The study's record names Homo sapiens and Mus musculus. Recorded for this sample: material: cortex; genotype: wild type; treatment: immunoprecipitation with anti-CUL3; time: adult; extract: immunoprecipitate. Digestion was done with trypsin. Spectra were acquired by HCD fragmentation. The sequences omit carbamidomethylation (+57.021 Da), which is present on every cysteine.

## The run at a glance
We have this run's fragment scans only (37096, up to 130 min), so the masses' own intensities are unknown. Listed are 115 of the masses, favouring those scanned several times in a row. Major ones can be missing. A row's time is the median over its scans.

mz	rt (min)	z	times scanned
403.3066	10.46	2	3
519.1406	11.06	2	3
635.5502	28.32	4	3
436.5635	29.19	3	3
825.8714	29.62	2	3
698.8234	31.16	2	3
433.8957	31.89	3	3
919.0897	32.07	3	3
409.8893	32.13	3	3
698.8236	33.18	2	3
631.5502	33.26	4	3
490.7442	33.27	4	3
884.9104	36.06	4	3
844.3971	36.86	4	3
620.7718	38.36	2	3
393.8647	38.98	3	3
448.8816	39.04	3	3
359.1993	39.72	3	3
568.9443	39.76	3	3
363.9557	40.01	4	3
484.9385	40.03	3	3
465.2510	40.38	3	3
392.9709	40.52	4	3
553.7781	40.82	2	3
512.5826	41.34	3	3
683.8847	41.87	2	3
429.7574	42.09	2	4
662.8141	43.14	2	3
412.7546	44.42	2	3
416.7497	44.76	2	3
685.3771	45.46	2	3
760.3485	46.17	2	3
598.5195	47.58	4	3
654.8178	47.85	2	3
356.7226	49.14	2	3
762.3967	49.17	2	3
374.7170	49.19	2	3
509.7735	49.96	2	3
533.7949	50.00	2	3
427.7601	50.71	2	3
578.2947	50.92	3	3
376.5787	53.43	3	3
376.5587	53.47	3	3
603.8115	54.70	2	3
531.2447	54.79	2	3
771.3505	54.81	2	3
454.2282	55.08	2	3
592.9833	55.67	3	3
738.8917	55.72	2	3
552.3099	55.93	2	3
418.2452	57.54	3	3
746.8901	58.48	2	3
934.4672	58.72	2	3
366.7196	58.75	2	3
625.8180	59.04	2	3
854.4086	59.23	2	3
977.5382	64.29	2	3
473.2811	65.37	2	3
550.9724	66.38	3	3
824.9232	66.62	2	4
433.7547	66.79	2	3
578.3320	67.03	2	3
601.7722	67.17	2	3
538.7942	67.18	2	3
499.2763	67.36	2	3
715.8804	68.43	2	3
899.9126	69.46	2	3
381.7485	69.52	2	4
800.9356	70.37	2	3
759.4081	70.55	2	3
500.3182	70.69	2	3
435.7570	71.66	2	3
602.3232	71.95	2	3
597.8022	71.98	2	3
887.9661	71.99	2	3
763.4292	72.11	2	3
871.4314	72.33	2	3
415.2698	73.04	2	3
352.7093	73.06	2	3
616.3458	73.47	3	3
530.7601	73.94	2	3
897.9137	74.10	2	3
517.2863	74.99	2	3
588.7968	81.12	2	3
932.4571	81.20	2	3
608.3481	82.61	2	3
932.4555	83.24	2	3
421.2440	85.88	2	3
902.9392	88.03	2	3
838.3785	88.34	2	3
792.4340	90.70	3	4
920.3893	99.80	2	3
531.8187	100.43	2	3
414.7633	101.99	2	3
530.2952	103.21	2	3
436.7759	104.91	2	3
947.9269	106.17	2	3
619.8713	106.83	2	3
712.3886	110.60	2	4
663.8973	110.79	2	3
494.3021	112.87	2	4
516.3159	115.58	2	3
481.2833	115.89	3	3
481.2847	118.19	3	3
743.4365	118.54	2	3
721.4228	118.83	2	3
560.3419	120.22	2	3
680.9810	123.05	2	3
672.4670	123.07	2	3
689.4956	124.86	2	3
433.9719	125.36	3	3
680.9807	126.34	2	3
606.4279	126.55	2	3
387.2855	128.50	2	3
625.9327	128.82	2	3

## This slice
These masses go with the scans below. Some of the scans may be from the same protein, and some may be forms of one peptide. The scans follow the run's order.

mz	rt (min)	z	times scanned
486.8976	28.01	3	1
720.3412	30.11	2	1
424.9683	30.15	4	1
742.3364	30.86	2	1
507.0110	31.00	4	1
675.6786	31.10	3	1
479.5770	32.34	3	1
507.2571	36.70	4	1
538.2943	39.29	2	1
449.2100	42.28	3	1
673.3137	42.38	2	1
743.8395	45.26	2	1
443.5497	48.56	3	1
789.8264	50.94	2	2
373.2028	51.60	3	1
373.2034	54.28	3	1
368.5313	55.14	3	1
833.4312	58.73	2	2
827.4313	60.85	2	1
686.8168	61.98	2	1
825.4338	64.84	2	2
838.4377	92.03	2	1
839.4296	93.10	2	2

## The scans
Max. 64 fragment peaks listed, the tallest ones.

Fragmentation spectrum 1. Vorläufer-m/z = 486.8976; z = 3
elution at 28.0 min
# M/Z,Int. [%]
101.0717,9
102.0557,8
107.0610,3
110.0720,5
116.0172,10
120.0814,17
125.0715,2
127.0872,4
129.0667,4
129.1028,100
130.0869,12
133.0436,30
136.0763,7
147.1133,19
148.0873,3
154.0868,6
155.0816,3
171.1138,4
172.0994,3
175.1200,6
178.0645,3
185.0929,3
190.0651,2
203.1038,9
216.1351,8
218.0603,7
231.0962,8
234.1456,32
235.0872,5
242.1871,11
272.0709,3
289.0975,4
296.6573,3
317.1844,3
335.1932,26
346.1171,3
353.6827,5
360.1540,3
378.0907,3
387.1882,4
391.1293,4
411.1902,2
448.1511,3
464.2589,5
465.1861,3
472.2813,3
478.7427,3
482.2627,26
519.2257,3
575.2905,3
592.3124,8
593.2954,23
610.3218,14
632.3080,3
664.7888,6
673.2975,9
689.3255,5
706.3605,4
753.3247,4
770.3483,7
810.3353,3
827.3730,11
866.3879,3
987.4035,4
Match: LKTECGCQFTSK 0.99
Protein: Cullin-3 (Cul3, Q9JLV5)
Ion assignments: 147.1133: y1; 234.1456: y2; 335.1932: y3; 482.2627: y4; 610.3218: y5; 770.3483: y6; 827.3730: y7; 987.4035: y8; 673.2975: y11²⁺; 242.1871: b2; 472.2813: b4; 632.3080: b5; 689.3255: b6; 129.1028: y1-H2O; 130.0869: y1-NH3; 216.1351: y2-H2O; 317.1844: y3-H2O; 592.3124: y5-H2O; 593.2954: y5-NH3; 296.6573: y5-H2O²⁺; 753.3247: y6-NH3; 664.7888: y11-NH3²⁺; 190.0651: internal CG-CO; 203.1038: internal TE-CO; 218.0603: internal CG; 231.0962: internal TE; 289.0975: internal CQ; 346.1171: internal GCQ; 378.0907: internal CGC; 391.1293: internal TEC; 448.1511: internal TECG; 519.2257: internal KTEC; 101.0717: Q immonium; 102.0557: E immonium; 120.0814: F immonium; 133.0436: C(cam) immonium

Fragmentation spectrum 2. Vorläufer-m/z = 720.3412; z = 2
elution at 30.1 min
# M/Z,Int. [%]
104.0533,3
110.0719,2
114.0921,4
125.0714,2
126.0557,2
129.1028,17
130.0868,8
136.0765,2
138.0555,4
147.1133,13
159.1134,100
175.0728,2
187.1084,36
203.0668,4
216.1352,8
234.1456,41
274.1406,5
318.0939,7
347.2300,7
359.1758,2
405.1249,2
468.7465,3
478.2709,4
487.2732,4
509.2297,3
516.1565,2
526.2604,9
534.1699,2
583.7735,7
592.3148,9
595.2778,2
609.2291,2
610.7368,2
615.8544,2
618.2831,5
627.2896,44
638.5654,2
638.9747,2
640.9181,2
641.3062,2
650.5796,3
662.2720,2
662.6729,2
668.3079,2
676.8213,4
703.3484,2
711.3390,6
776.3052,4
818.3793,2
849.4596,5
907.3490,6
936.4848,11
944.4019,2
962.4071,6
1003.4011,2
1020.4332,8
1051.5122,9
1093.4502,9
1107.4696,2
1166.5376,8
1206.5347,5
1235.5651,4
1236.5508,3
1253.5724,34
Match: SVSDDSEKNMISK 0.99
Protein: Cullin-3 (Cul3, Q9JLV5)
Ion assignments: 147.1133: y1; 234.1456: y2; 347.2300: y3; 478.2709: y4; 592.3148: y5; 849.4596: y7; 936.4848: y8; 468.7465: y8²⁺; 1051.5122: y9; 526.2604: y9²⁺; 1166.5376: y10; 583.7735: y10²⁺; 1253.5724: y11; 627.2896: y11²⁺; 676.8213: y12²⁺; 187.1084: b2; 274.1406: b3; 962.4071: b9; 1093.4502: b10; 1206.5347: b11; 129.1028: y1-H2O; 130.0868: y1-NH3; 216.1352: y2-H2O; 1235.5651: y11-H2O; 1236.5508: y11-NH3; 618.2831: y11-H2O²⁺; 668.3079: y12-NH3²⁺; 944.4019: b9-H2O; 159.1134: a2; 711.3390: prec-H2O²⁺; 175.0728: internal SD-CO; 203.0668: internal SD; 318.0939: internal SDD; 359.1758: internal NMI; 405.1249: internal SDDS; 487.2732: internal KNMI; 104.0533: M immonium

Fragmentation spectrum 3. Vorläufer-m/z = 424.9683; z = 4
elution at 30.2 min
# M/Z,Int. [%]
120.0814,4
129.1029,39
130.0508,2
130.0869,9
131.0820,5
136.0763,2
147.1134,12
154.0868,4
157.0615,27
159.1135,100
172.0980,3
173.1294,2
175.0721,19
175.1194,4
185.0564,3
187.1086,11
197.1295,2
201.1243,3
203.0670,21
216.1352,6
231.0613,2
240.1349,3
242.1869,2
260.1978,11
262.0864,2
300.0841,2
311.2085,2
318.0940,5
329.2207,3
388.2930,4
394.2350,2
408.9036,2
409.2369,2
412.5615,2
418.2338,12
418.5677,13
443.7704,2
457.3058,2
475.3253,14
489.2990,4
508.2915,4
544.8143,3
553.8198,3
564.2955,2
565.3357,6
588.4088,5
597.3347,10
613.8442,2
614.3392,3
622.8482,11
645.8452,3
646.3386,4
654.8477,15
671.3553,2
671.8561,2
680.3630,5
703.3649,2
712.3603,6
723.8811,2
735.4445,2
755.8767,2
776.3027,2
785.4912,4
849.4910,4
Against scan 2, this peptide measures about 257.18 Da heavier. Shared peaks include that scan's b2 and y1. Shifted by that mass, divided by the ion's charge: that scan's y4 to 735.4445 (y6 here), y5 to 849.4910 (y7 here), y8²⁺ to 597.3347 (y10²⁺ here), y9²⁺ to 654.8477 (y11²⁺ here), y10²⁺ to 712.3603 (y12²⁺ here).
Match: SVSDDSEKNM(ox)ISKLK 0.99
Protein: Cullin-3 (Cul3, Q9JLV5)
Ion assignments: 147.1134: y1; 260.1978: y2; 388.2930: y3; 475.3253: y4; 159.1135: y4³⁺; 588.4088: y5; 735.4445: y6; 849.4910: y7; 489.2990: y8²⁺; 553.8198: y9²⁺; 597.3347: y10²⁺; 654.8477: y11²⁺; 712.3603: y12²⁺; 755.8767: y13²⁺; 187.1086: b2; 129.1029: y1-H2O; 130.0869: y1-NH3; 242.1869: y2-H2O; 785.4912: y7-CH4SO; 544.8143: y9-H2O²⁺; 565.3357: y10-CH4SO²⁺; 622.8482: y11-CH4SO²⁺; 645.8452: y11-H2O²⁺; 646.3386: y11-NH3²⁺; 680.3630: y12-CH4SO²⁺; 723.8811: y13-CH4SO²⁺; 173.1294: internal IS-CO; 175.0721: internal SD-CO; 185.0564: internal SD-H2O; 201.1243: internal IS; 203.0670: internal SD; 216.1352: internal SK; 231.0613: internal DD; 262.0864: internal NM(ox); 300.0841: internal SDD-H2O; 311.2085: internal ISK-H2O; 318.0940: internal SDD; 329.2207: internal ISK

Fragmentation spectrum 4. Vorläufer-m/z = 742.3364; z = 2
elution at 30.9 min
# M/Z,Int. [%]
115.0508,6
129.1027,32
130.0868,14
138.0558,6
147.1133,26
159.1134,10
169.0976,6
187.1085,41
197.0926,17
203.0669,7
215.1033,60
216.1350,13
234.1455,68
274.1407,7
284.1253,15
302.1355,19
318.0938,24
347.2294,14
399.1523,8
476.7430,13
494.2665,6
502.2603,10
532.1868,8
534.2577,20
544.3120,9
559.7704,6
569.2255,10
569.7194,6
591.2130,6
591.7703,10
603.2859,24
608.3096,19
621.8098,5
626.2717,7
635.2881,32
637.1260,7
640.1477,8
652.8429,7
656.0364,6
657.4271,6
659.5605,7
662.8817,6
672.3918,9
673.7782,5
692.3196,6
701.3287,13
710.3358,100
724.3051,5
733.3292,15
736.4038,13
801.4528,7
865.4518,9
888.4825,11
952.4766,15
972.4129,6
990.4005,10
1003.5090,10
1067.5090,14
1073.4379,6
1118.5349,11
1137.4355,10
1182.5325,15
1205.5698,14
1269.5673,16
Against scan 2, the neutral mass is about 43.99 Da heavier. The peaks in common include scan 2's y1, y2 and y3. Shifted by that mass: scan 2's b10 to 1137.4355.
Match: (fo)-SVSDDSEKNM(ox)ISK 0.60 / S(fo)VSDDSEKNM(ox)ISK 0.25
Positional isomers that this scan does not fully resolve.
Protein: Cullin-3 (Cul3, Q9JLV5)
Ion assignments under the best match: 147.1133: y1; 234.1455: y2; 347.2294: y3; 494.2665: y4; 608.3096: y5; 736.4038: y6; 865.4518: y7; 952.4766: y8; 476.7430: y8²⁺; 1067.5090: y9; 534.2577: y9²⁺; 1182.5325: y10; 591.7703: y10²⁺; 1269.5673: y11; 635.2881: y11²⁺; 215.1033: b2; 302.1355: b3; 532.1868: b5; 990.4005: b9; 1137.4355: b10; 569.2255: b10²⁺; 129.1027: y1-H2O; 130.0868: y1-NH3; 216.1350: y2-H2O; 544.3120: y5-CH4SO; 801.4528: y7-CH4SO; 888.4825: y8-CH4SO; 1003.5090: y9-CH4SO; 502.2603: y9-CH4SO²⁺; 1118.5349: y10-CH4SO; 559.7704: y10-CH4SO²⁺; 1205.5698: y11-CH4SO; 603.2859: y11-CH4SO²⁺; 197.0926: b2-H2O; 284.1253: b3-H2O; 399.1523: b4-H2O; 1073.4379: b10-CH4SO; 187.1085: a2; 274.1407: a3; 710.3358: prec-CH4SO²⁺; 733.3292: prec-H2O²⁺; 203.0669: internal SD; 318.0938: internal SDD

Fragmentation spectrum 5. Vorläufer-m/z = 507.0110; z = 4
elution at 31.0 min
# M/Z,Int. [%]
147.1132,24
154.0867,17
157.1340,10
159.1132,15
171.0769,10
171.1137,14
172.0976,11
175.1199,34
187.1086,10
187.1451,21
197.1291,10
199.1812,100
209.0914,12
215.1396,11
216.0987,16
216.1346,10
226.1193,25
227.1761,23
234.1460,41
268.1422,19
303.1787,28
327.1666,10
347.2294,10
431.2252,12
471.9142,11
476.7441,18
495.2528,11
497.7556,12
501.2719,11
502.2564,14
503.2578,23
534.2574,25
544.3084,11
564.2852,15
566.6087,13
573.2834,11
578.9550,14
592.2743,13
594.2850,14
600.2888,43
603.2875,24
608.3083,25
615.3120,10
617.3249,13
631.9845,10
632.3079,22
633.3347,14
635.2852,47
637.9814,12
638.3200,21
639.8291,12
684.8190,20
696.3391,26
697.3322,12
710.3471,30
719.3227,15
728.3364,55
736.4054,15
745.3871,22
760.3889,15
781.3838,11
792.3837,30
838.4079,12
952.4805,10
Relative to scan 2, this peptide measures about 585.35 Da heavier. Recurring here: scan 2's y1, y2 and y3.
Match: LLTNKSVSDDSEKNM(ox)ISK 0.99
Protein: Cullin-3 (Cul3, Q9JLV5)
Ion assignments: 147.1132: y1; 234.1460: y2; 347.2294: y3; 608.3083: y5; 736.4054: y6; 952.4805: y8; 476.7441: y8²⁺; 534.2574: y9²⁺; 635.2852: y11²⁺; 684.8190: y12²⁺; 728.3364: y13²⁺; 792.3837: y14²⁺; 566.6087: y15³⁺; 600.2888: y16³⁺; 637.9814: y17³⁺; 227.1761: b2; 216.1346: y2-H2O; 544.3084: y5-CH4SO; 502.2564: y9-CH4SO²⁺; 603.2875: y11-CH4SO²⁺; 696.3391: y13-CH4SO²⁺; 760.3889: y14-CH4SO²⁺; 199.1812: a2; 159.1132: internal SV-CO; 187.1086: internal SV; 187.1451: internal LT-CO; 197.1291: internal LT-H2O; 215.1396: internal LT; 216.0987: internal TN; 431.2252: internal TNKS; 638.3200: y17³⁺ iso1

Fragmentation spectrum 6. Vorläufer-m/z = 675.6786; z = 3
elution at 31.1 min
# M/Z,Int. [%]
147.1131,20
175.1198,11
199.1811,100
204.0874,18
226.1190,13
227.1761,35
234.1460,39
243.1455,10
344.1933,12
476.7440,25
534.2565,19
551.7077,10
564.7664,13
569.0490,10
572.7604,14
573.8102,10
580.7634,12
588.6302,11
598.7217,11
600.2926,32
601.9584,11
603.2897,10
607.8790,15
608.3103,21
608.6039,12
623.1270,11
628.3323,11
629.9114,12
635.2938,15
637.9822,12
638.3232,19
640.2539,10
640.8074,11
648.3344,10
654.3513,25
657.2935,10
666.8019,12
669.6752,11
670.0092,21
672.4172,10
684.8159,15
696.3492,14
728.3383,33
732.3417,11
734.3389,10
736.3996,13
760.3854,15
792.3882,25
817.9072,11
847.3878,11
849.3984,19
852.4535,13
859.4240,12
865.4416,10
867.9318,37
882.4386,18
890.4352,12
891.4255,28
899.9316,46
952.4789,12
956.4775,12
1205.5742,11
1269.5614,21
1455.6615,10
The same neutral mass as scan 5, at another charge and at about the same time. Recurring here: scan 5's y8²⁺, y9²⁺, y11²⁺, y12²⁺, y13²⁺, y14²⁺, y16³⁺ and y17³⁺.
Match: LLTNKSVSDDSEKNM(ox)ISK 0.99
Protein: Cullin-3 (Cul3, Q9JLV5)
Ion assignments: 147.1131: y1; 234.1460: y2; 608.3103: y5; 736.3996: y6; 865.4416: y7; 952.4789: y8; 476.7440: y8²⁺; 534.2565: y9²⁺; 1269.5614: y11; 635.2938: y11²⁺; 684.8159: y12²⁺; 1455.6615: y13; 728.3383: y13²⁺; 792.3882: y14²⁺; 849.3984: y15²⁺; 899.9316: y16²⁺; 600.2926: y16³⁺; 956.4775: y17²⁺; 637.9822: y17³⁺; 227.1761: b2; 1205.5742: y11-CH4SO; 603.2897: y11-CH4SO²⁺; 760.3854: y14-CH4SO²⁺; 867.9318: y16-CH4SO²⁺; 891.4255: y16-NH3²⁺; 199.1811: a2; 669.6752: prec-H2O³⁺; 670.0092: prec-NH3³⁺; 243.1455: internal NK; 344.1933: internal TNK

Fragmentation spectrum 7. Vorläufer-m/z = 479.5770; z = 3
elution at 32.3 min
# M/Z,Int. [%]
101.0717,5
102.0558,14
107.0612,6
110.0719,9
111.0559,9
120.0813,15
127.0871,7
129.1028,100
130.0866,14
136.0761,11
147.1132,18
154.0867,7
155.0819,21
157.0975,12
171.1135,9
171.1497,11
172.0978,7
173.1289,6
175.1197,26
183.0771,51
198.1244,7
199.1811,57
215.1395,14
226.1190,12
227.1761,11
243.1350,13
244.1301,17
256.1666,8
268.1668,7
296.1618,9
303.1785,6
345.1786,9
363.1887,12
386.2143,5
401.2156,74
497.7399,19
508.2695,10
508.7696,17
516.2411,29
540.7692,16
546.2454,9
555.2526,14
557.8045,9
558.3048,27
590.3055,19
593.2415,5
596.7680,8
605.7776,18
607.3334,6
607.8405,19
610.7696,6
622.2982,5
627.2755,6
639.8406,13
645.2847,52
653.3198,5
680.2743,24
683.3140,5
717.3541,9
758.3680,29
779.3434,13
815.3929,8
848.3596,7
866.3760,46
Compared with scan 6, the neutral mass is about 588.30 Da lighter. The peaks in common include scan 6's b2 and y1. Moved by the same mass, divided by the ion's charge: that scan's y15²⁺ to 555.2526 (y10²⁺ here), y16²⁺ to 605.7776 (y11²⁺ here).
Match: LLTN(deam)KSVSDDSEK 0.99
Protein: Cullin-3 (Cul3, Q9JLV5)
Ion assignments: 147.1132: y1; 363.1887: y3; 593.2415: y5; 680.2743: y6; 779.3434: y7; 866.3760: y8; 497.7399: y9²⁺; 555.2526: y10²⁺; 605.7776: y11²⁺; 227.1761: b2; 129.1028: y1-H2O; 130.0866: y1-NH3; 345.1786: y3-H2O; 848.3596: y8-H2O; 546.2454: y10-H2O²⁺; 596.7680: y11-H2O²⁺; 653.3198: y12-H2O²⁺; 199.1811: a2; 102.0558: E immonium

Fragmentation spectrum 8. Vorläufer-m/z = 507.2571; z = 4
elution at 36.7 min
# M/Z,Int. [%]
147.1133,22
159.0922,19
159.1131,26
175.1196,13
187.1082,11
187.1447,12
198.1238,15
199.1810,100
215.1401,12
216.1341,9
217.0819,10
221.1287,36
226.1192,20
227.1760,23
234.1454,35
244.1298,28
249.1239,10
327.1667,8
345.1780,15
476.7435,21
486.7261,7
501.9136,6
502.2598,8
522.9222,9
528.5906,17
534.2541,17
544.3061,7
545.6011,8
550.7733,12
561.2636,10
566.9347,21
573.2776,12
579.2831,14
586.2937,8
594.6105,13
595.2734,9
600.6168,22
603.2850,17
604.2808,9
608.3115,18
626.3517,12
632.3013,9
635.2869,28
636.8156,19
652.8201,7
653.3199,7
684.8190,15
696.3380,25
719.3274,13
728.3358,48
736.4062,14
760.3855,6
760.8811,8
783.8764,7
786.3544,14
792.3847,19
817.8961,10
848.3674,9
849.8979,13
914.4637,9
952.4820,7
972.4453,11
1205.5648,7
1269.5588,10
Relative to scan 5, the neutral mass is about 0.98 Da heavier. Shared peaks include that scan's y6, y8, y8²⁺, y9²⁺, y11²⁺, y12²⁺, y13²⁺ and y14²⁺. Shifted by that mass, divided by the ion's charge: scan 5's y15³⁺ to 566.9347, y16³⁺ to 600.6168.
Match: LLTN(deam)KSVSDDSEKNM(ox)ISK 0.95
Protein: Cullin-3 (Cul3, Q9JLV5)
Ion assignments: 147.1133: y1; 234.1454: y2; 608.3115: y5; 736.4062: y6; 952.4820: y8; 476.7435: y8²⁺; 534.2541: y9²⁺; 1269.5588: y11; 635.2869: y11²⁺; 684.8190: y12²⁺; 728.3358: y13²⁺; 792.3847: y14²⁺; 528.5906: y14³⁺; 849.8979: y15²⁺; 566.9347: y15³⁺; 600.6168: y16³⁺; 227.1760: b2; 216.1341: y2-H2O; 544.3061: y5-CH4SO; 502.2598: y9-CH4SO²⁺; 1205.5648: y11-CH4SO; 603.2850: y11-CH4SO²⁺; 652.8201: y12-CH4SO²⁺; 696.3380: y13-CH4SO²⁺; 719.3274: y13-H2O²⁺; 760.3855: y14-CH4SO²⁺; 783.8764: y14-NH3²⁺; 817.8961: y15-CH4SO²⁺; 199.1810: a2; 159.1131: internal SV-CO; 187.1082: internal SV; 187.1447: internal LT-CO; 215.1401: internal LT; 217.0819: internal TN(deam); 244.1298: internal N(deam)K; 327.1667: internal TN(deam)K-H2O; 345.1780: internal TN(deam)K; 653.3199: y12-CH4SO²⁺ iso1; 760.8811: y14-CH4SO²⁺ iso1

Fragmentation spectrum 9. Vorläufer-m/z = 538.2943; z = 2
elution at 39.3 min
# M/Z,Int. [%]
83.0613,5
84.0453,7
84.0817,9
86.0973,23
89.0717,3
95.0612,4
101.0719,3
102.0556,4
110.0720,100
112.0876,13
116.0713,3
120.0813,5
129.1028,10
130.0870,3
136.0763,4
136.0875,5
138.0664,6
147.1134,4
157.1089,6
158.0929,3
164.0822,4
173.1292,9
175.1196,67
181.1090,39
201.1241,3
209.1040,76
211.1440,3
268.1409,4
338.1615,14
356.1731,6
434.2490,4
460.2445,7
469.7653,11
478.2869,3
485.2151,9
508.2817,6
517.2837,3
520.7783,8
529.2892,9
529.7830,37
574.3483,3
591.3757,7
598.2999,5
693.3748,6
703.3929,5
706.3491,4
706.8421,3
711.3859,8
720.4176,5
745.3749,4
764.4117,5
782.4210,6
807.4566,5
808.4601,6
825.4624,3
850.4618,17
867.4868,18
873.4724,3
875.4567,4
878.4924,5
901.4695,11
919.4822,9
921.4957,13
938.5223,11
Match: HAFEIFRR 0.99
Protein: Cullin-3 (Cul3, Q9JLV5)
Ion assignments: 175.1196: y1; 478.2869: y3; 591.3757: y4; 720.4176: y5; 867.4868: y6; 434.2490: y6²⁺; 938.5223: y7; 469.7653: y7²⁺; 209.1040: b2; 356.1731: b3; 485.2151: b4; 598.2999: b5; 745.3749: b6; 901.4695: b7; 157.1089: y1-H2O; 158.0929: y1-NH3; 574.3483: y4-NH3; 703.3929: y5-NH3; 850.4618: y6-NH3; 921.4957: y7-NH3; 338.1615: b3-H2O; 181.1090: a2; 873.4724: a7; 529.2892: prec-H2O²⁺; 529.7830: prec-NH3²⁺; 84.0453: E-H2O immonium; 86.0973: L/I immonium; 102.0556: E immonium; 110.0720: H immonium; 112.0876: R-NH3 immonium; 120.0813: F immonium

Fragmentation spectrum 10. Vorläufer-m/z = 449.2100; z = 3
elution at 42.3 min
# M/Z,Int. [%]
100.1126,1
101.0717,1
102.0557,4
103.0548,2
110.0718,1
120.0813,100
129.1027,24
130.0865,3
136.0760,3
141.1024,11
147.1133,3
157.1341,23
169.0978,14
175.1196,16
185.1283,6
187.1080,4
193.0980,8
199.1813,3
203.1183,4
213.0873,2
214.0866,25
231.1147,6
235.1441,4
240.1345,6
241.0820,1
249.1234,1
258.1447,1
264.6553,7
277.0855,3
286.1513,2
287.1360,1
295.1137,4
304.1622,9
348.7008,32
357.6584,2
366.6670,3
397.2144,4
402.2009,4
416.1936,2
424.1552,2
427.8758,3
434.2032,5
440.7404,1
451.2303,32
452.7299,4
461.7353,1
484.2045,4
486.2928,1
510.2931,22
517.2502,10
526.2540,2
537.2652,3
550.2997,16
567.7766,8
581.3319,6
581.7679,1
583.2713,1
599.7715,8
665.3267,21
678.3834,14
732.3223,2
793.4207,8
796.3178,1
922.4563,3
Match: FM(ox)Q(deam)EKDVFER 0.99
Protein: Cullin-3 (Cul3, Q9JLV5)
Ion assignments: 175.1196: y1; 304.1622: y2; 451.2303: y3; 550.2997: y4; 665.3267: y5; 793.4207: y6; 397.2144: y6²⁺; 922.4563: y7; 461.7353: y7²⁺; 526.2540: y8²⁺; 599.7715: y9²⁺; 295.1137: b2; 424.1552: b3; 796.3178: b6; 286.1513: y2-H2O; 287.1360: y2-NH3; 434.2032: y3-NH3; 452.7299: y7-H2O²⁺; 517.2502: y8-H2O²⁺; 567.7766: y9-CH4SO²⁺; 231.1147: b2-CH4SO; 732.3223: b6-CH4SO; 427.8758: prec-CH4SO³⁺; 240.1345: internal EK-H2O; 258.1447: internal EK; 277.0855: internal M(ox)Q(deam); 102.0557: E immonium; 120.0813: F immonium

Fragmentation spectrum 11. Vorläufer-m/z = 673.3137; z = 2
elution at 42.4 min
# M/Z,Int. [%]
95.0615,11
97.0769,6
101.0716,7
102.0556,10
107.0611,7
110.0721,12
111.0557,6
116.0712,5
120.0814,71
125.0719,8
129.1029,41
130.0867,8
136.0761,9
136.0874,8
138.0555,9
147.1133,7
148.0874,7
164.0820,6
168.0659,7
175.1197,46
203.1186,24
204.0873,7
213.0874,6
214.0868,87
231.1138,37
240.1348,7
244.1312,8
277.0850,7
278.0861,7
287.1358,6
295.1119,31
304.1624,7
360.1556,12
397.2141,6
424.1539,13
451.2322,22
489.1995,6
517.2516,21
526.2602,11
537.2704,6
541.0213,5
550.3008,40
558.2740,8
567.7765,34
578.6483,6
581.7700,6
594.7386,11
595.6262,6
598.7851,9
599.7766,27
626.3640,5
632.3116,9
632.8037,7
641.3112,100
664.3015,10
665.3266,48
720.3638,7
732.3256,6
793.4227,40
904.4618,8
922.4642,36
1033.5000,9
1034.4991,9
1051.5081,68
The same neutral mass as scan 10, at another charge and at about the same time. Shared peaks include scan 10's y3, y4, y5, y6, y6²⁺, y7, y8²⁺ and y9²⁺.
Match: FM(ox)Q(deam)EKDVFER 0.99
Protein: Cullin-3 (Cul3, Q9JLV5)
Ion assignments: 175.1197: y1; 304.1624: y2; 451.2322: y3; 550.3008: y4; 665.3266: y5; 793.4227: y6; 397.2141: y6²⁺; 922.4642: y7; 1051.5081: y8; 526.2602: y8²⁺; 599.7766: y9²⁺; 295.1119: b2; 424.1539: b3; 287.1358: y2-NH3; 904.4618: y7-H2O; 1033.5000: y8-H2O; 517.2516: y8-H2O²⁺; 567.7765: y9-CH4SO²⁺; 231.1138: b2-CH4SO; 360.1556: b3-CH4SO; 489.1995: b4-CH4SO; 732.3256: b6-CH4SO; 641.3112: prec-CH4SO²⁺; 664.3015: prec-H2O²⁺; 244.1312: internal KD; 277.0850: internal M(ox)Q(deam); 102.0556: E immonium; 120.0814: F immonium; 1034.4991: y8-H2O iso1

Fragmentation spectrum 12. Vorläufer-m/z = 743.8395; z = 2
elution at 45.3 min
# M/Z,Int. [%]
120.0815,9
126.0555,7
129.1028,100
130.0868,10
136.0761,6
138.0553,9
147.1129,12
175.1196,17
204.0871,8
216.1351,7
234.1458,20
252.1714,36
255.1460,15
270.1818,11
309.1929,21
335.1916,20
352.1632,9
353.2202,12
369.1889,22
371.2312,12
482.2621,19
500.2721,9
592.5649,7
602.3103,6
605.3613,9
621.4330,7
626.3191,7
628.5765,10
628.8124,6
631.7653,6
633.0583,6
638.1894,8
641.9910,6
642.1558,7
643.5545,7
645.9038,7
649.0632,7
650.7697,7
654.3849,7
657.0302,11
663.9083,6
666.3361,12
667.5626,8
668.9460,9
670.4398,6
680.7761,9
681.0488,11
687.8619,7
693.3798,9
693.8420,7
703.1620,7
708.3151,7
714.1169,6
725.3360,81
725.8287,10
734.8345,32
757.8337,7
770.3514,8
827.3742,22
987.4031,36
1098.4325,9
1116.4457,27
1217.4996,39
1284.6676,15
Against scan 1, this peptide measures about 27.99 Da heavier. Recurring here: scan 1's y1, y2, y3, y4, y6, y7 and y8. Moved by the same mass: that scan's b2 to 270.1818, b4 to 500.2721.
Match: (fo)-LKTECGCQFTSK 0.85 / LK(fo)TECGCQFTSK 0.05
Positional isomers that this scan does not fully resolve.
Protein: Cullin-3 (Cul3, Q9JLV5)
Ion assignments under the best match: 147.1129: y1; 234.1458: y2; 335.1916: y3; 482.2621: y4; 770.3514: y6; 827.3742: y7; 987.4031: y8; 1116.4457: y9; 1217.4996: y10; 270.1818: b2; 371.2312: b3; 500.2721: b4; 129.1028: y1-H2O; 130.0868: y1-NH3; 216.1351: y2-H2O; 1098.4325: y9-H2O; 252.1714: b2-H2O; 353.2202: b3-H2O; 734.8345: prec-H2O²⁺; 120.0815: F immonium

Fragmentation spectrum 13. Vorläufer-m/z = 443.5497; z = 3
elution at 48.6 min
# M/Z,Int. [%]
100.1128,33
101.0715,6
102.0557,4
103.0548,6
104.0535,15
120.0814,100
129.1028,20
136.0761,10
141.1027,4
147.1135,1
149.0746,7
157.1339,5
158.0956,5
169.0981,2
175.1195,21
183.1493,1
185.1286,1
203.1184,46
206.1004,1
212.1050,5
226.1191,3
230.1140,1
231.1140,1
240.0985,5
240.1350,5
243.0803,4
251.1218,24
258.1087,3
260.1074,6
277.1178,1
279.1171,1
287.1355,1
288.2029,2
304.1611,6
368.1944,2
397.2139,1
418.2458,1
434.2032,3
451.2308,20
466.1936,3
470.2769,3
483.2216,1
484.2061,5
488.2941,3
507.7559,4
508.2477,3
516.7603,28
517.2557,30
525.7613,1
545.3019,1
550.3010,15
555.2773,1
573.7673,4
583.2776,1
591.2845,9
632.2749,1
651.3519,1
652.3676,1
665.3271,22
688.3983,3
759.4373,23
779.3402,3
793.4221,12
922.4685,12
Compared with scan 10, the neutral mass is about 16.98 Da lighter. Shared peaks include scan 10's y1, y2, y3, y4, y5, y6, y6²⁺ and y7. Shifted by that mass, divided by the ion's charge: that scan's b6 to 779.3402, y9²⁺ to 591.2845.
Match: FMQEKDVFER 0.99
Protein: Cullin-3 (Cul3, Q9JLV5)
Ion assignments: 175.1195: y1; 304.1611: y2; 451.2308: y3; 226.1191: y3²⁺; 550.3010: y4; 665.3271: y5; 793.4221: y6; 397.2139: y6²⁺; 922.4685: y7; 525.7613: y8²⁺; 591.2845: y9²⁺; 279.1171: b2; 779.3402: b6; 287.1355: y2-NH3; 434.2032: y3-NH3; 516.7603: y8-H2O²⁺; 517.2557: y8-NH3²⁺; 251.1218: a2; 230.1140: internal QE-CO; 240.0985: internal QE-H2O; 258.1087: internal QE; 260.1074: internal MQ; 277.1178: internal FE; 101.0715: Q immonium; 102.0557: E immonium; 104.0535: M immonium; 120.0814: F immonium

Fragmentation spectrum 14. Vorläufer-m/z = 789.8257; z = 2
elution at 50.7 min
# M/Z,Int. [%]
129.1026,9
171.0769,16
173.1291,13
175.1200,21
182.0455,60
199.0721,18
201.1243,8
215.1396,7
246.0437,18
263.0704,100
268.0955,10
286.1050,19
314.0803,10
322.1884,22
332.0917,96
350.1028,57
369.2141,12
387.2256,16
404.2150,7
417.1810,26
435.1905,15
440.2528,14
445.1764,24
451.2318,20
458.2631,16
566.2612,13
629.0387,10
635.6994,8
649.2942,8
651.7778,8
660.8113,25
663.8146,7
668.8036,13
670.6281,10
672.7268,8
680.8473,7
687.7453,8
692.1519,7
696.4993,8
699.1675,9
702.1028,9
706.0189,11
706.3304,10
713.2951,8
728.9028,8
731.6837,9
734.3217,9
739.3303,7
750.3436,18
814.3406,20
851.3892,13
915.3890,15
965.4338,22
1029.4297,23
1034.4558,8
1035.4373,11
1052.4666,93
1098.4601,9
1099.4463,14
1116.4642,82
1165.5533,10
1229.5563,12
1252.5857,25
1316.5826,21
Match: DM(ox)SISNTTM(ox)DEFR 0.99
Protein: Cullin-3 (Cul3, Q9JLV5)
Ion assignments: 175.1200: y1; 322.1884: y2; 451.2318: y3; 566.2612: y4; 713.2951: y5; 814.3406: y6; 915.3890: y7; 1029.4297: y8; 1116.4642: y9; 1229.5563: y10; 1316.5826: y11; 263.0704: b2; 350.1028: b3; 649.2942: y5-CH4SO; 750.3436: y6-CH4SO; 851.3892: y7-CH4SO; 965.4338: y8-CH4SO; 1052.4666: y9-CH4SO; 1098.4601: y9-H2O; 1099.4463: y9-NH3; 1165.5533: y10-CH4SO; 1252.5857: y11-CH4SO; 199.0721: b2-CH4SO; 286.1050: b3-CH4SO; 332.0917: b3-H2O; 445.1764: b4-H2O; 173.1291: internal SI-CO; 201.1243: internal SI; 435.1905: internal M(ox)SIS

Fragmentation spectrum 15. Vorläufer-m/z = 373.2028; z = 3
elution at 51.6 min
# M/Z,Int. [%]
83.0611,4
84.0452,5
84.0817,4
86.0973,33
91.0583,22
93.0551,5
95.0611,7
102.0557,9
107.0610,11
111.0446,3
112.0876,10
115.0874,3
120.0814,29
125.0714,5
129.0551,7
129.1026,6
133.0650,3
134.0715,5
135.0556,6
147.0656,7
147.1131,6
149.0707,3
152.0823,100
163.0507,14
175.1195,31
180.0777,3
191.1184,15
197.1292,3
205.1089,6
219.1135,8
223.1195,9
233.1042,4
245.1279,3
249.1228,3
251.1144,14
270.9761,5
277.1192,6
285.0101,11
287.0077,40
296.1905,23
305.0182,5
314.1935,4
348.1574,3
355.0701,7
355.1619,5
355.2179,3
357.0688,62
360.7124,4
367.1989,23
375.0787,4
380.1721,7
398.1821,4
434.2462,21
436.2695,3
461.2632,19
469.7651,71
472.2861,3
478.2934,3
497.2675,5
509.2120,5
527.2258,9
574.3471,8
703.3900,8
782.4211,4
Against scan 9, this peptide measures about 42.01 Da heavier. The peaks in common include that scan's y1, y3, y6²⁺ and y7²⁺. Shifted by that mass: scan 9's b2 to 251.1144, b3 to 398.1821, b4 to 527.2258.
Match: (ac)-HAFEIFRR 0.85
Protein: Cullin-3 (Cul3, Q9JLV5)
Ion assignments: 175.1195: y1; 478.2934: y3; 296.1905: y4²⁺; 360.7124: y5²⁺; 434.2462: y6²⁺; 469.7651: y7²⁺; 180.0777: b1; 251.1144: b2; 398.1821: b3; 527.2258: b4; 314.1935: y2-NH3; 461.2632: y3-NH3; 574.3471: y4-NH3; 703.3900: y5-NH3; 233.1042: b2-H2O; 380.1721: b3-H2O; 509.2120: b4-H2O; 152.0823: a1; 223.1195: a2; 367.1989: prec-H2O³⁺; 191.1184: internal AF-CO; 219.1135: internal AF; 249.1228: internal FE-CO; 277.1192: internal FE; 348.1574: internal AFE; 84.0452: E-H2O immonium; 86.0973: L/I immonium; 102.0557: E immonium; 112.0876: R-NH3 immonium; 120.0814: F immonium

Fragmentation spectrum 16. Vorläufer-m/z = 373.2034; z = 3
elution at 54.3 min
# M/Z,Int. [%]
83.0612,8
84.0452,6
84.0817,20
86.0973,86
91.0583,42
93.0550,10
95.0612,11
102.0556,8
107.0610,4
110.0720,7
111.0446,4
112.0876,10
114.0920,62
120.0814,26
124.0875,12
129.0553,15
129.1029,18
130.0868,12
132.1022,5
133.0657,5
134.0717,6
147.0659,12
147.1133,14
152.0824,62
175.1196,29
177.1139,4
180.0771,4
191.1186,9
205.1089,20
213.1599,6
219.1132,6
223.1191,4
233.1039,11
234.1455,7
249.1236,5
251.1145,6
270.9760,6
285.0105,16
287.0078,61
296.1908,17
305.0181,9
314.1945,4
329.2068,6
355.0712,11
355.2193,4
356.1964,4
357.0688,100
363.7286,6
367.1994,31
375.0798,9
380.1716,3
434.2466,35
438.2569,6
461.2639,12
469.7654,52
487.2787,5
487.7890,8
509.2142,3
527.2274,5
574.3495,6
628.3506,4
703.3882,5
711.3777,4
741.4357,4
Same precursor as scan 15, but 3 min later. Shared peaks include that scan's b1, b2, b4, y1, y4²⁺, y6²⁺ and y7²⁺.
Match: (ac)-HAFEIFRR 0.90
Protein: Cullin-3 (Cul3, Q9JLV5)
Ion assignments: 175.1196: y1; 296.1908: y4²⁺; 434.2466: y6²⁺; 469.7654: y7²⁺; 180.0771: b1; 251.1145: b2; 527.2274: b4; 314.1945: y2-NH3; 461.2639: y3-NH3; 574.3495: y4-NH3; 703.3882: y5-NH3; 233.1039: b2-H2O; 380.1716: b3-H2O; 509.2142: b4-H2O; 152.0824: a1; 223.1191: a2; 367.1994: prec-H2O³⁺; 191.1186: internal AF-CO; 219.1132: internal AF; 84.0452: E-H2O immonium; 86.0973: L/I immonium; 102.0556: E immonium; 110.0720: H immonium; 112.0876: R-NH3 immonium; 120.0814: F immonium

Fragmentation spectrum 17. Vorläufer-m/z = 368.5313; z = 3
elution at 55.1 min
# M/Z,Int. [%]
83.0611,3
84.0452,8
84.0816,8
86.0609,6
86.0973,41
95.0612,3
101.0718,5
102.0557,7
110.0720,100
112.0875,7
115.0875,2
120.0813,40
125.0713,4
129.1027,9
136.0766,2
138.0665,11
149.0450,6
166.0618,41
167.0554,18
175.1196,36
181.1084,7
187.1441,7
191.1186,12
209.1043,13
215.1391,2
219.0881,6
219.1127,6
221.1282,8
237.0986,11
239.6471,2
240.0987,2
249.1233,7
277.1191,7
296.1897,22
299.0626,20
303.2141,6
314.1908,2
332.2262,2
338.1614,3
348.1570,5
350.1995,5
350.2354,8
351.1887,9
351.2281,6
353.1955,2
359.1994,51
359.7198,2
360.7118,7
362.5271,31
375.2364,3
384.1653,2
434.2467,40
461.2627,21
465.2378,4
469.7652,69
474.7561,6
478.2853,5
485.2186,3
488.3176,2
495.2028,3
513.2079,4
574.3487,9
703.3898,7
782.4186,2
Compared with scan 9, this peptide measures about 28.00 Da heavier. Shared peaks include that scan's y1, y3, y6²⁺ and y7²⁺. Shifted by that mass: that scan's b2 to 237.0986, b3 to 384.1653, b4 to 513.2079.
Match: (fo)-HAFEIFRR 0.90
Protein: Cullin-3 (Cul3, Q9JLV5)
Ion assignments: 175.1196: y1; 478.2853: y3; 239.6471: y3²⁺; 296.1897: y4²⁺; 360.7118: y5²⁺; 434.2467: y6²⁺; 469.7652: y7²⁺; 166.0618: b1; 237.0986: b2; 384.1653: b3; 513.2079: b4; 465.2378: b7²⁺; 314.1908: y2-NH3; 461.2627: y3-NH3; 574.3487: y4-NH3; 703.3898: y5-NH3; 219.0881: b2-H2O; 495.2028: b4-H2O; 138.0665: a1; 209.1043: a2; 485.2186: a4; 362.5271: prec-H2O³⁺; 191.1186: internal AF-CO; 219.1127: internal AF; 249.1233: internal FE-CO; 277.1191: internal FE; 348.1570: internal AFE; 84.0452: E-H2O immonium; 86.0973: L/I immonium; 102.0557: E immonium; 110.0720: H immonium; 112.0875: R-NH3 immonium; 120.0813: F immonium

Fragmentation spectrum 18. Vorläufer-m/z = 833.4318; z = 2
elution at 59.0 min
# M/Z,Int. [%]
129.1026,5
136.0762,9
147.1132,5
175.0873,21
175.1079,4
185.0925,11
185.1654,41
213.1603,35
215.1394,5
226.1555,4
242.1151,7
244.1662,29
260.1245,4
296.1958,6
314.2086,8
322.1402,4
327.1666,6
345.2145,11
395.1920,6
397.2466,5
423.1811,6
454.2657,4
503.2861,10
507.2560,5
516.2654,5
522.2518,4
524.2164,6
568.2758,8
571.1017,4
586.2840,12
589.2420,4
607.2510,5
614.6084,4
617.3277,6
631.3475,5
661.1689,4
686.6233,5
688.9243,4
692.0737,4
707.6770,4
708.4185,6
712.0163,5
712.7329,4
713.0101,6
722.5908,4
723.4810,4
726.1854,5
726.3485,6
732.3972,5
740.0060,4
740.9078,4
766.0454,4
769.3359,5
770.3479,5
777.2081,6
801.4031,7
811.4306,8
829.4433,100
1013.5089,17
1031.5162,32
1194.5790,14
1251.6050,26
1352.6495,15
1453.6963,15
Match: VLTTGYW(ox)PTQSATPK 0.90
Protein: Cullin-3 (Cul3, Q9JLV5)
Ion assignments: 147.1132: y1; 244.1662: y2; 345.2145: y3; 503.2861: y5; 631.3475: y6; 732.3972: y7; 829.4433: y8; 1031.5162: y9; 516.2654: y9²⁺; 1194.5790: y10; 1251.6050: y11; 1352.6495: y12; 1453.6963: y13; 213.1603: b2; 314.2086: b3; 129.1026: y1-H2O; 226.1555: y2-H2O; 811.4306: y8-H2O; 1013.5089: y9-H2O; 507.2560: y9-H2O²⁺; 296.1958: b3-H2O; 397.2466: b4-H2O; 454.2657: b5-H2O; 617.3277: b6-H2O; 185.1654: a2; 215.1394: internal LT; 242.1151: internal TTG-H2O; 260.1245: internal TTG; 322.1402: internal TGY; 327.1666: internal PTQ; 524.2164: internal TGYW(ox); 586.2840: internal PTQSAT; 136.0762: Y immonium

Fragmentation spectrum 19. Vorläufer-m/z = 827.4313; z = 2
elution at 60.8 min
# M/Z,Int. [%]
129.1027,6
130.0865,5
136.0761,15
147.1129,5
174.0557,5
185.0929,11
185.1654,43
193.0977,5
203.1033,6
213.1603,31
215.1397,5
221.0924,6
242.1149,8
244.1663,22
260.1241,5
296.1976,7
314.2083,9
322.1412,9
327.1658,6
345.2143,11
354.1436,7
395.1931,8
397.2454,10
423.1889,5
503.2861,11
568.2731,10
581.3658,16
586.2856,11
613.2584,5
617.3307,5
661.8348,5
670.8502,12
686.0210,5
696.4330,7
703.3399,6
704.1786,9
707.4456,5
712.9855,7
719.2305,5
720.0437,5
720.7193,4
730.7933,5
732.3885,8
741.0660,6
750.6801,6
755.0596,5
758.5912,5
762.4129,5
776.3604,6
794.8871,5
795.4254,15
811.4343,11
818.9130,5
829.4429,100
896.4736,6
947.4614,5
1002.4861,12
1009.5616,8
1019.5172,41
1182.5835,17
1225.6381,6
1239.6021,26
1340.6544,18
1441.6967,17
Relative to scan 18, this peptide measures about 12.00 Da lighter. Shared peaks include that scan's b2, b3, y1, y2, y3, y5, y7 and y8. Shifted by that mass: that scan's y9 to 1019.5172, y10 to 1182.5835, y11 to 1239.6021, y12 to 1340.6544, y13 to 1441.6967.
Match: VLTTGYW(kyn)PTQSATPK 0.90
Protein: Cullin-3 (Cul3, Q9JLV5)
Ion assignments: 147.1129: y1; 244.1663: y2; 345.2143: y3; 503.2861: y5; 732.3885: y7; 829.4429: y8; 1019.5172: y9; 1182.5835: y10; 1239.6021: y11; 1340.6544: y12; 1441.6967: y13; 213.1603: b2; 314.2083: b3; 129.1027: y1-H2O; 130.0865: y1-NH3; 811.4343: y8-H2O; 1002.4861: y9-NH3; 296.1976: b3-H2O; 397.2454: b4-H2O; 617.3307: b6-H2O; 185.1654: a2; 818.9130: prec-NH3²⁺; 185.0929: internal TT-H2O; 193.0977: internal GY-CO; 203.1033: internal TT; 215.1397: internal LT; 221.0924: internal GY; 242.1149: internal TTG-H2O; 260.1241: internal TTG; 322.1412: internal TGY; 327.1658: internal PTQ; 354.1436: internal YW(kyn); 423.1889: internal TTGY; 586.2856: internal PTQSAT; 136.0761: Y immonium

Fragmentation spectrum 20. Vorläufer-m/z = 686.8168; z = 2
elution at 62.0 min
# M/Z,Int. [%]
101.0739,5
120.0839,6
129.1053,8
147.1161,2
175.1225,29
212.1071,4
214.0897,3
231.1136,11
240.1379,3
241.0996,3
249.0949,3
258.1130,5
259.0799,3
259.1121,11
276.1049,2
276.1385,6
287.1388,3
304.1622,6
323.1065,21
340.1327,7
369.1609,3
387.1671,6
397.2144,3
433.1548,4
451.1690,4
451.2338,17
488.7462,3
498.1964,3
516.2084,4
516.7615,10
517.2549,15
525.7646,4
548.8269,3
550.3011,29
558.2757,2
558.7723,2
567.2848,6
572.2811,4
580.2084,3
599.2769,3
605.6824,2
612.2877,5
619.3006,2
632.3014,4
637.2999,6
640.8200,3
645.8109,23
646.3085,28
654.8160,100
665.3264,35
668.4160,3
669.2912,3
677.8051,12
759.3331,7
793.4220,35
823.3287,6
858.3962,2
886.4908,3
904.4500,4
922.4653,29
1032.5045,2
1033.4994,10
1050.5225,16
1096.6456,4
Against scan 11, this peptide measures about 27.01 Da heavier. The peaks in common include that scan's y2, y3, y4, y5, y6, y6²⁺ and y7. Shifted by that mass: scan 11's b3 to 451.1690.
Match: (fo)-FM(ox)QEKDVFER 0.85
Protein: Cullin-3 (Cul3, Q9JLV5)
Ion assignments: 304.1622: y2; 451.2338: y3; 550.3011: y4; 665.3264: y5; 793.4220: y6; 397.2144: y6²⁺; 922.4653: y7; 1050.5225: y8; 525.7646: y8²⁺; 599.2769: y9²⁺; 323.1065: b2; 451.1690: b3; 580.2084: b4; 823.3287: b6; 287.1388: y2-NH3; 904.4500: y7-H2O; 1032.5045: y8-H2O; 1033.4994: y8-NH3; 516.7615: y8-H2O²⁺; 517.2549: y8-NH3²⁺; 567.2848: y9-CH4SO²⁺; 387.1671: b3-CH4SO; 433.1548: b3-H2O; 516.2084: b4-CH4SO; 759.3331: b6-CH4SO; 858.3962: b7-CH4SO; 654.8160: prec-CH4SO²⁺; 677.8051: prec-H2O²⁺

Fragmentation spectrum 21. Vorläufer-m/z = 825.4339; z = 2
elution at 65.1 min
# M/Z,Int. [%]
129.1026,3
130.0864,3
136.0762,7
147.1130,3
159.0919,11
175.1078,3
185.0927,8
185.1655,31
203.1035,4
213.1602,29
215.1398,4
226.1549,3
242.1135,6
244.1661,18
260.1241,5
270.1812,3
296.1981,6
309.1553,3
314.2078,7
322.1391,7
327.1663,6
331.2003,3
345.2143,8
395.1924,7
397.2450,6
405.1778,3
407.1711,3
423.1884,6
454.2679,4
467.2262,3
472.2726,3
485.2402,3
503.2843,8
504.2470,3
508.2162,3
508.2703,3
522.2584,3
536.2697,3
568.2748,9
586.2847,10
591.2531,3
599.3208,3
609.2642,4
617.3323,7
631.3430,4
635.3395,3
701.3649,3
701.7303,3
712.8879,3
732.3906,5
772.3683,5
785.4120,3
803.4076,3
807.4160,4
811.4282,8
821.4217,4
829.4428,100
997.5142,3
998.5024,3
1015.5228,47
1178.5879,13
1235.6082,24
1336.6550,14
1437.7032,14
Compared with scan 19, the neutral mass is about 3.99 Da lighter. The peaks in common include scan 19's b2, b3, y1, y2, y3, y5, y7 and y8. Moved by the same mass: scan 19's y9 to 1015.5228, y10 to 1178.5879, y11 to 1235.6082, y12 to 1336.6550, y13 to 1437.7032.
Match: VLTTGYWPTQSATPK 0.99
Protein: Cullin-3 (Cul3, Q9JLV5)
Ion assignments: 147.1130: y1; 244.1661: y2; 345.2143: y3; 503.2843: y5; 631.3430: y6; 732.3906: y7; 829.4428: y8; 1015.5228: y9; 508.2703: y9²⁺; 1178.5879: y10; 1235.6082: y11; 1336.6550: y12; 1437.7032: y13; 213.1602: b2; 314.2078: b3; 472.2726: b5; 635.3395: b6; 821.4217: b7; 129.1026: y1-H2O; 130.0864: y1-NH3; 226.1549: y2-H2O; 811.4282: y8-H2O; 997.5142: y9-H2O; 998.5024: y9-NH3; 296.1981: b3-H2O; 397.2450: b4-H2O; 454.2679: b5-H2O; 617.3323: b6-H2O; 803.4076: b7-H2O; 185.1655: a2; 175.1078: internal TT-CO; 185.0927: internal TT-H2O; 203.1035: internal TT; 215.1398: internal LT; 242.1135: internal TTG-H2O; 260.1241: internal TTG; 309.1553: internal PTQ-H2O; 322.1391: internal TGY; 327.1663: internal PTQ; 407.1711: internal GYW; 423.1884: internal TTGY; 485.2402: internal PTQSA; 508.2162: internal TGYW; 586.2847: internal PTQSAT; 136.0762: Y immonium; 159.0919: W immonium

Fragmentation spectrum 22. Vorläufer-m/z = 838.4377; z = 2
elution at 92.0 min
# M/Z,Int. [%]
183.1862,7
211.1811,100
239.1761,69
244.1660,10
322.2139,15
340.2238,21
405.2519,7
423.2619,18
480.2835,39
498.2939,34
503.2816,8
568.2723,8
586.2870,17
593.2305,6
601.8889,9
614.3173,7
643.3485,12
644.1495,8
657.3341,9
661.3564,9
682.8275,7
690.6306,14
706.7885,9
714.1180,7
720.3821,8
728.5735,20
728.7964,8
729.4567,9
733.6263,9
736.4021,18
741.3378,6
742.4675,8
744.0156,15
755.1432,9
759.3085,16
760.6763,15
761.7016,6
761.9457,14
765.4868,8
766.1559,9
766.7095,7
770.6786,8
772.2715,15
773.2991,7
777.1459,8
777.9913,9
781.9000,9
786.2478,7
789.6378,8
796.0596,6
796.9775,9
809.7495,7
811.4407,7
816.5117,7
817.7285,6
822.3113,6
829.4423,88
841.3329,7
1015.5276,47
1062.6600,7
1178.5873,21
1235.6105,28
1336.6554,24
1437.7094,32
Against scan 21, this peptide measures about 26.01 Da heavier. Recurring here: that scan's y2, y5, y8, y9, y10, y11, y12 and y13. Shifted by that mass: scan 21's b3 to 340.2238, b6 to 661.3564.
Match: (+26)-VLTTGYWPTQSATPK 0.85
Protein: Cullin-3 (Cul3, Q9JLV5)
Ion assignments: 244.1660: y2; 503.2816: y5; 829.4423: y8; 1015.5276: y9; 1178.5873: y10; 1235.6105: y11; 1336.6554: y12; 1437.7094: y13; 239.1761: b2; 340.2238: b3; 498.2939: b5; 661.3564: b6; 614.3173: y6-NH3; 811.4407: y8-H2O; 322.2139: b3-H2O; 423.2619: b4-H2O; 480.2835: b5-H2O; 643.3485: b6-H2O; 211.1811: a2; 586.2870: internal PTQSAT

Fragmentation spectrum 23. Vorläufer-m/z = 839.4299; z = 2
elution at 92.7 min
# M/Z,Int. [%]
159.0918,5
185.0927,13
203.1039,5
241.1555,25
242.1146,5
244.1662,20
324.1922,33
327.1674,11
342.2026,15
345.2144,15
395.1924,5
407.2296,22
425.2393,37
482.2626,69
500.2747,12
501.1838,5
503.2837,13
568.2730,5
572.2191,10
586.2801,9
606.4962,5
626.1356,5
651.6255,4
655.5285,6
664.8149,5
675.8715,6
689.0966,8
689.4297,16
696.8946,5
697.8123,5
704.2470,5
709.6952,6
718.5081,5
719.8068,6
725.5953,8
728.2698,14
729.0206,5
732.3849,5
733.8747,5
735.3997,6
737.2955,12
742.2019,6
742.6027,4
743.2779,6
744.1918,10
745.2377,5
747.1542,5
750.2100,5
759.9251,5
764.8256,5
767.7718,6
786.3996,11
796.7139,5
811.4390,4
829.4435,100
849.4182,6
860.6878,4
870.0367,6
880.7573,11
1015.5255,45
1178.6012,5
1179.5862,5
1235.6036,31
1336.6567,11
Against scan 21, the neutral mass is about 27.99 Da heavier. Recurring here: that scan's y3, y5, y7, y8, y9, y10, y11 and y12. Shifted by that mass: scan 21's b2 to 241.1555, b3 to 342.2026, b5 to 500.2747, b7 to 849.4182.
Match: (fo)-VLTTGYWPTQSATPK 0.90
Protein: Cullin-3 (Cul3, Q9JLV5)
Ion assignments: 244.1662: y2; 345.2144: y3; 503.2837: y5; 732.3849: y7; 829.4435: y8; 1015.5255: y9; 1178.6012: y10; 1235.6036: y11; 1336.6567: y12; 241.1555: b2; 342.2026: b3; 500.2747: b5; 849.4182: b7; 811.4390: y8-H2O; 324.1922: b3-H2O; 425.2393: b4-H2O; 482.2626: b5-H2O; 185.0927: internal TT-H2O; 203.1039: internal TT; 327.1674: internal PTQ; 159.0918: W immonium

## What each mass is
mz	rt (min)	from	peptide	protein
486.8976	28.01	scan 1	LKTECGCQFTSK	Cul3
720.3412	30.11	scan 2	SVSDDSEKNMISK	Cul3
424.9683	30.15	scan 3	SVSDDSEKNM(ox)ISKLK	Cul3
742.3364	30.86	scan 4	(fo)-SVSDDSEKNM(ox)ISK (site uncertain)	Cul3
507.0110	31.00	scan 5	LLTNKSVSDDSEKNM(ox)ISK	Cul3
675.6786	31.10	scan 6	LLTNKSVSDDSEKNM(ox)ISK	Cul3
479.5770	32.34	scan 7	LLTN(deam)KSVSDDSEK	Cul3
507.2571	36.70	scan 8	LLTN(deam)KSVSDDSEKNM(ox)ISK	Cul3
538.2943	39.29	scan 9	HAFEIFRR	Cul3
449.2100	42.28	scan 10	FM(ox)Q(deam)EKDVFER	Cul3
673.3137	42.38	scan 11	FM(ox)Q(deam)EKDVFER	Cul3
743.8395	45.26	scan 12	(fo)-LKTECGCQFTSK (site uncertain)	Cul3
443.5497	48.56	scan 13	FMQEKDVFER	Cul3
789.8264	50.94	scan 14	DM(ox)SISNTTM(ox)DEFR	Cul3
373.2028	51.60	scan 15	(ac)-HAFEIFRR	Cul3
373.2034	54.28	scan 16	(ac)-HAFEIFRR	Cul3
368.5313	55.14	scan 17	(fo)-HAFEIFRR	Cul3
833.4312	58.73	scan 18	VLTTGYW(ox)PTQSATPK	Cul3
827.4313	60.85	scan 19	VLTTGYW(kyn)PTQSATPK	Cul3
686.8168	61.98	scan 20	(fo)-FM(ox)QEKDVFER	Cul3
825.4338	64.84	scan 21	VLTTGYWPTQSATPK	Cul3
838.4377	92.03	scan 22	(+26)-VLTTGYWPTQSATPK	Cul3
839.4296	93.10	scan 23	(fo)-VLTTGYWPTQSATPK	Cul3

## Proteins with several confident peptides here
- Scans 1, 2, 3, 4, 5, 6, 7, 8, 9, 10, 11, 12, 13, 14, 15, 16, 17, 18, 19, 20, 21, 22 and 23: 9 peptides of Cullin-3 (Cul3, Q9JLV5). These scans cover residues 421-430, 440-469, 476-488, 507-521 and 530-537 of its 768 residues.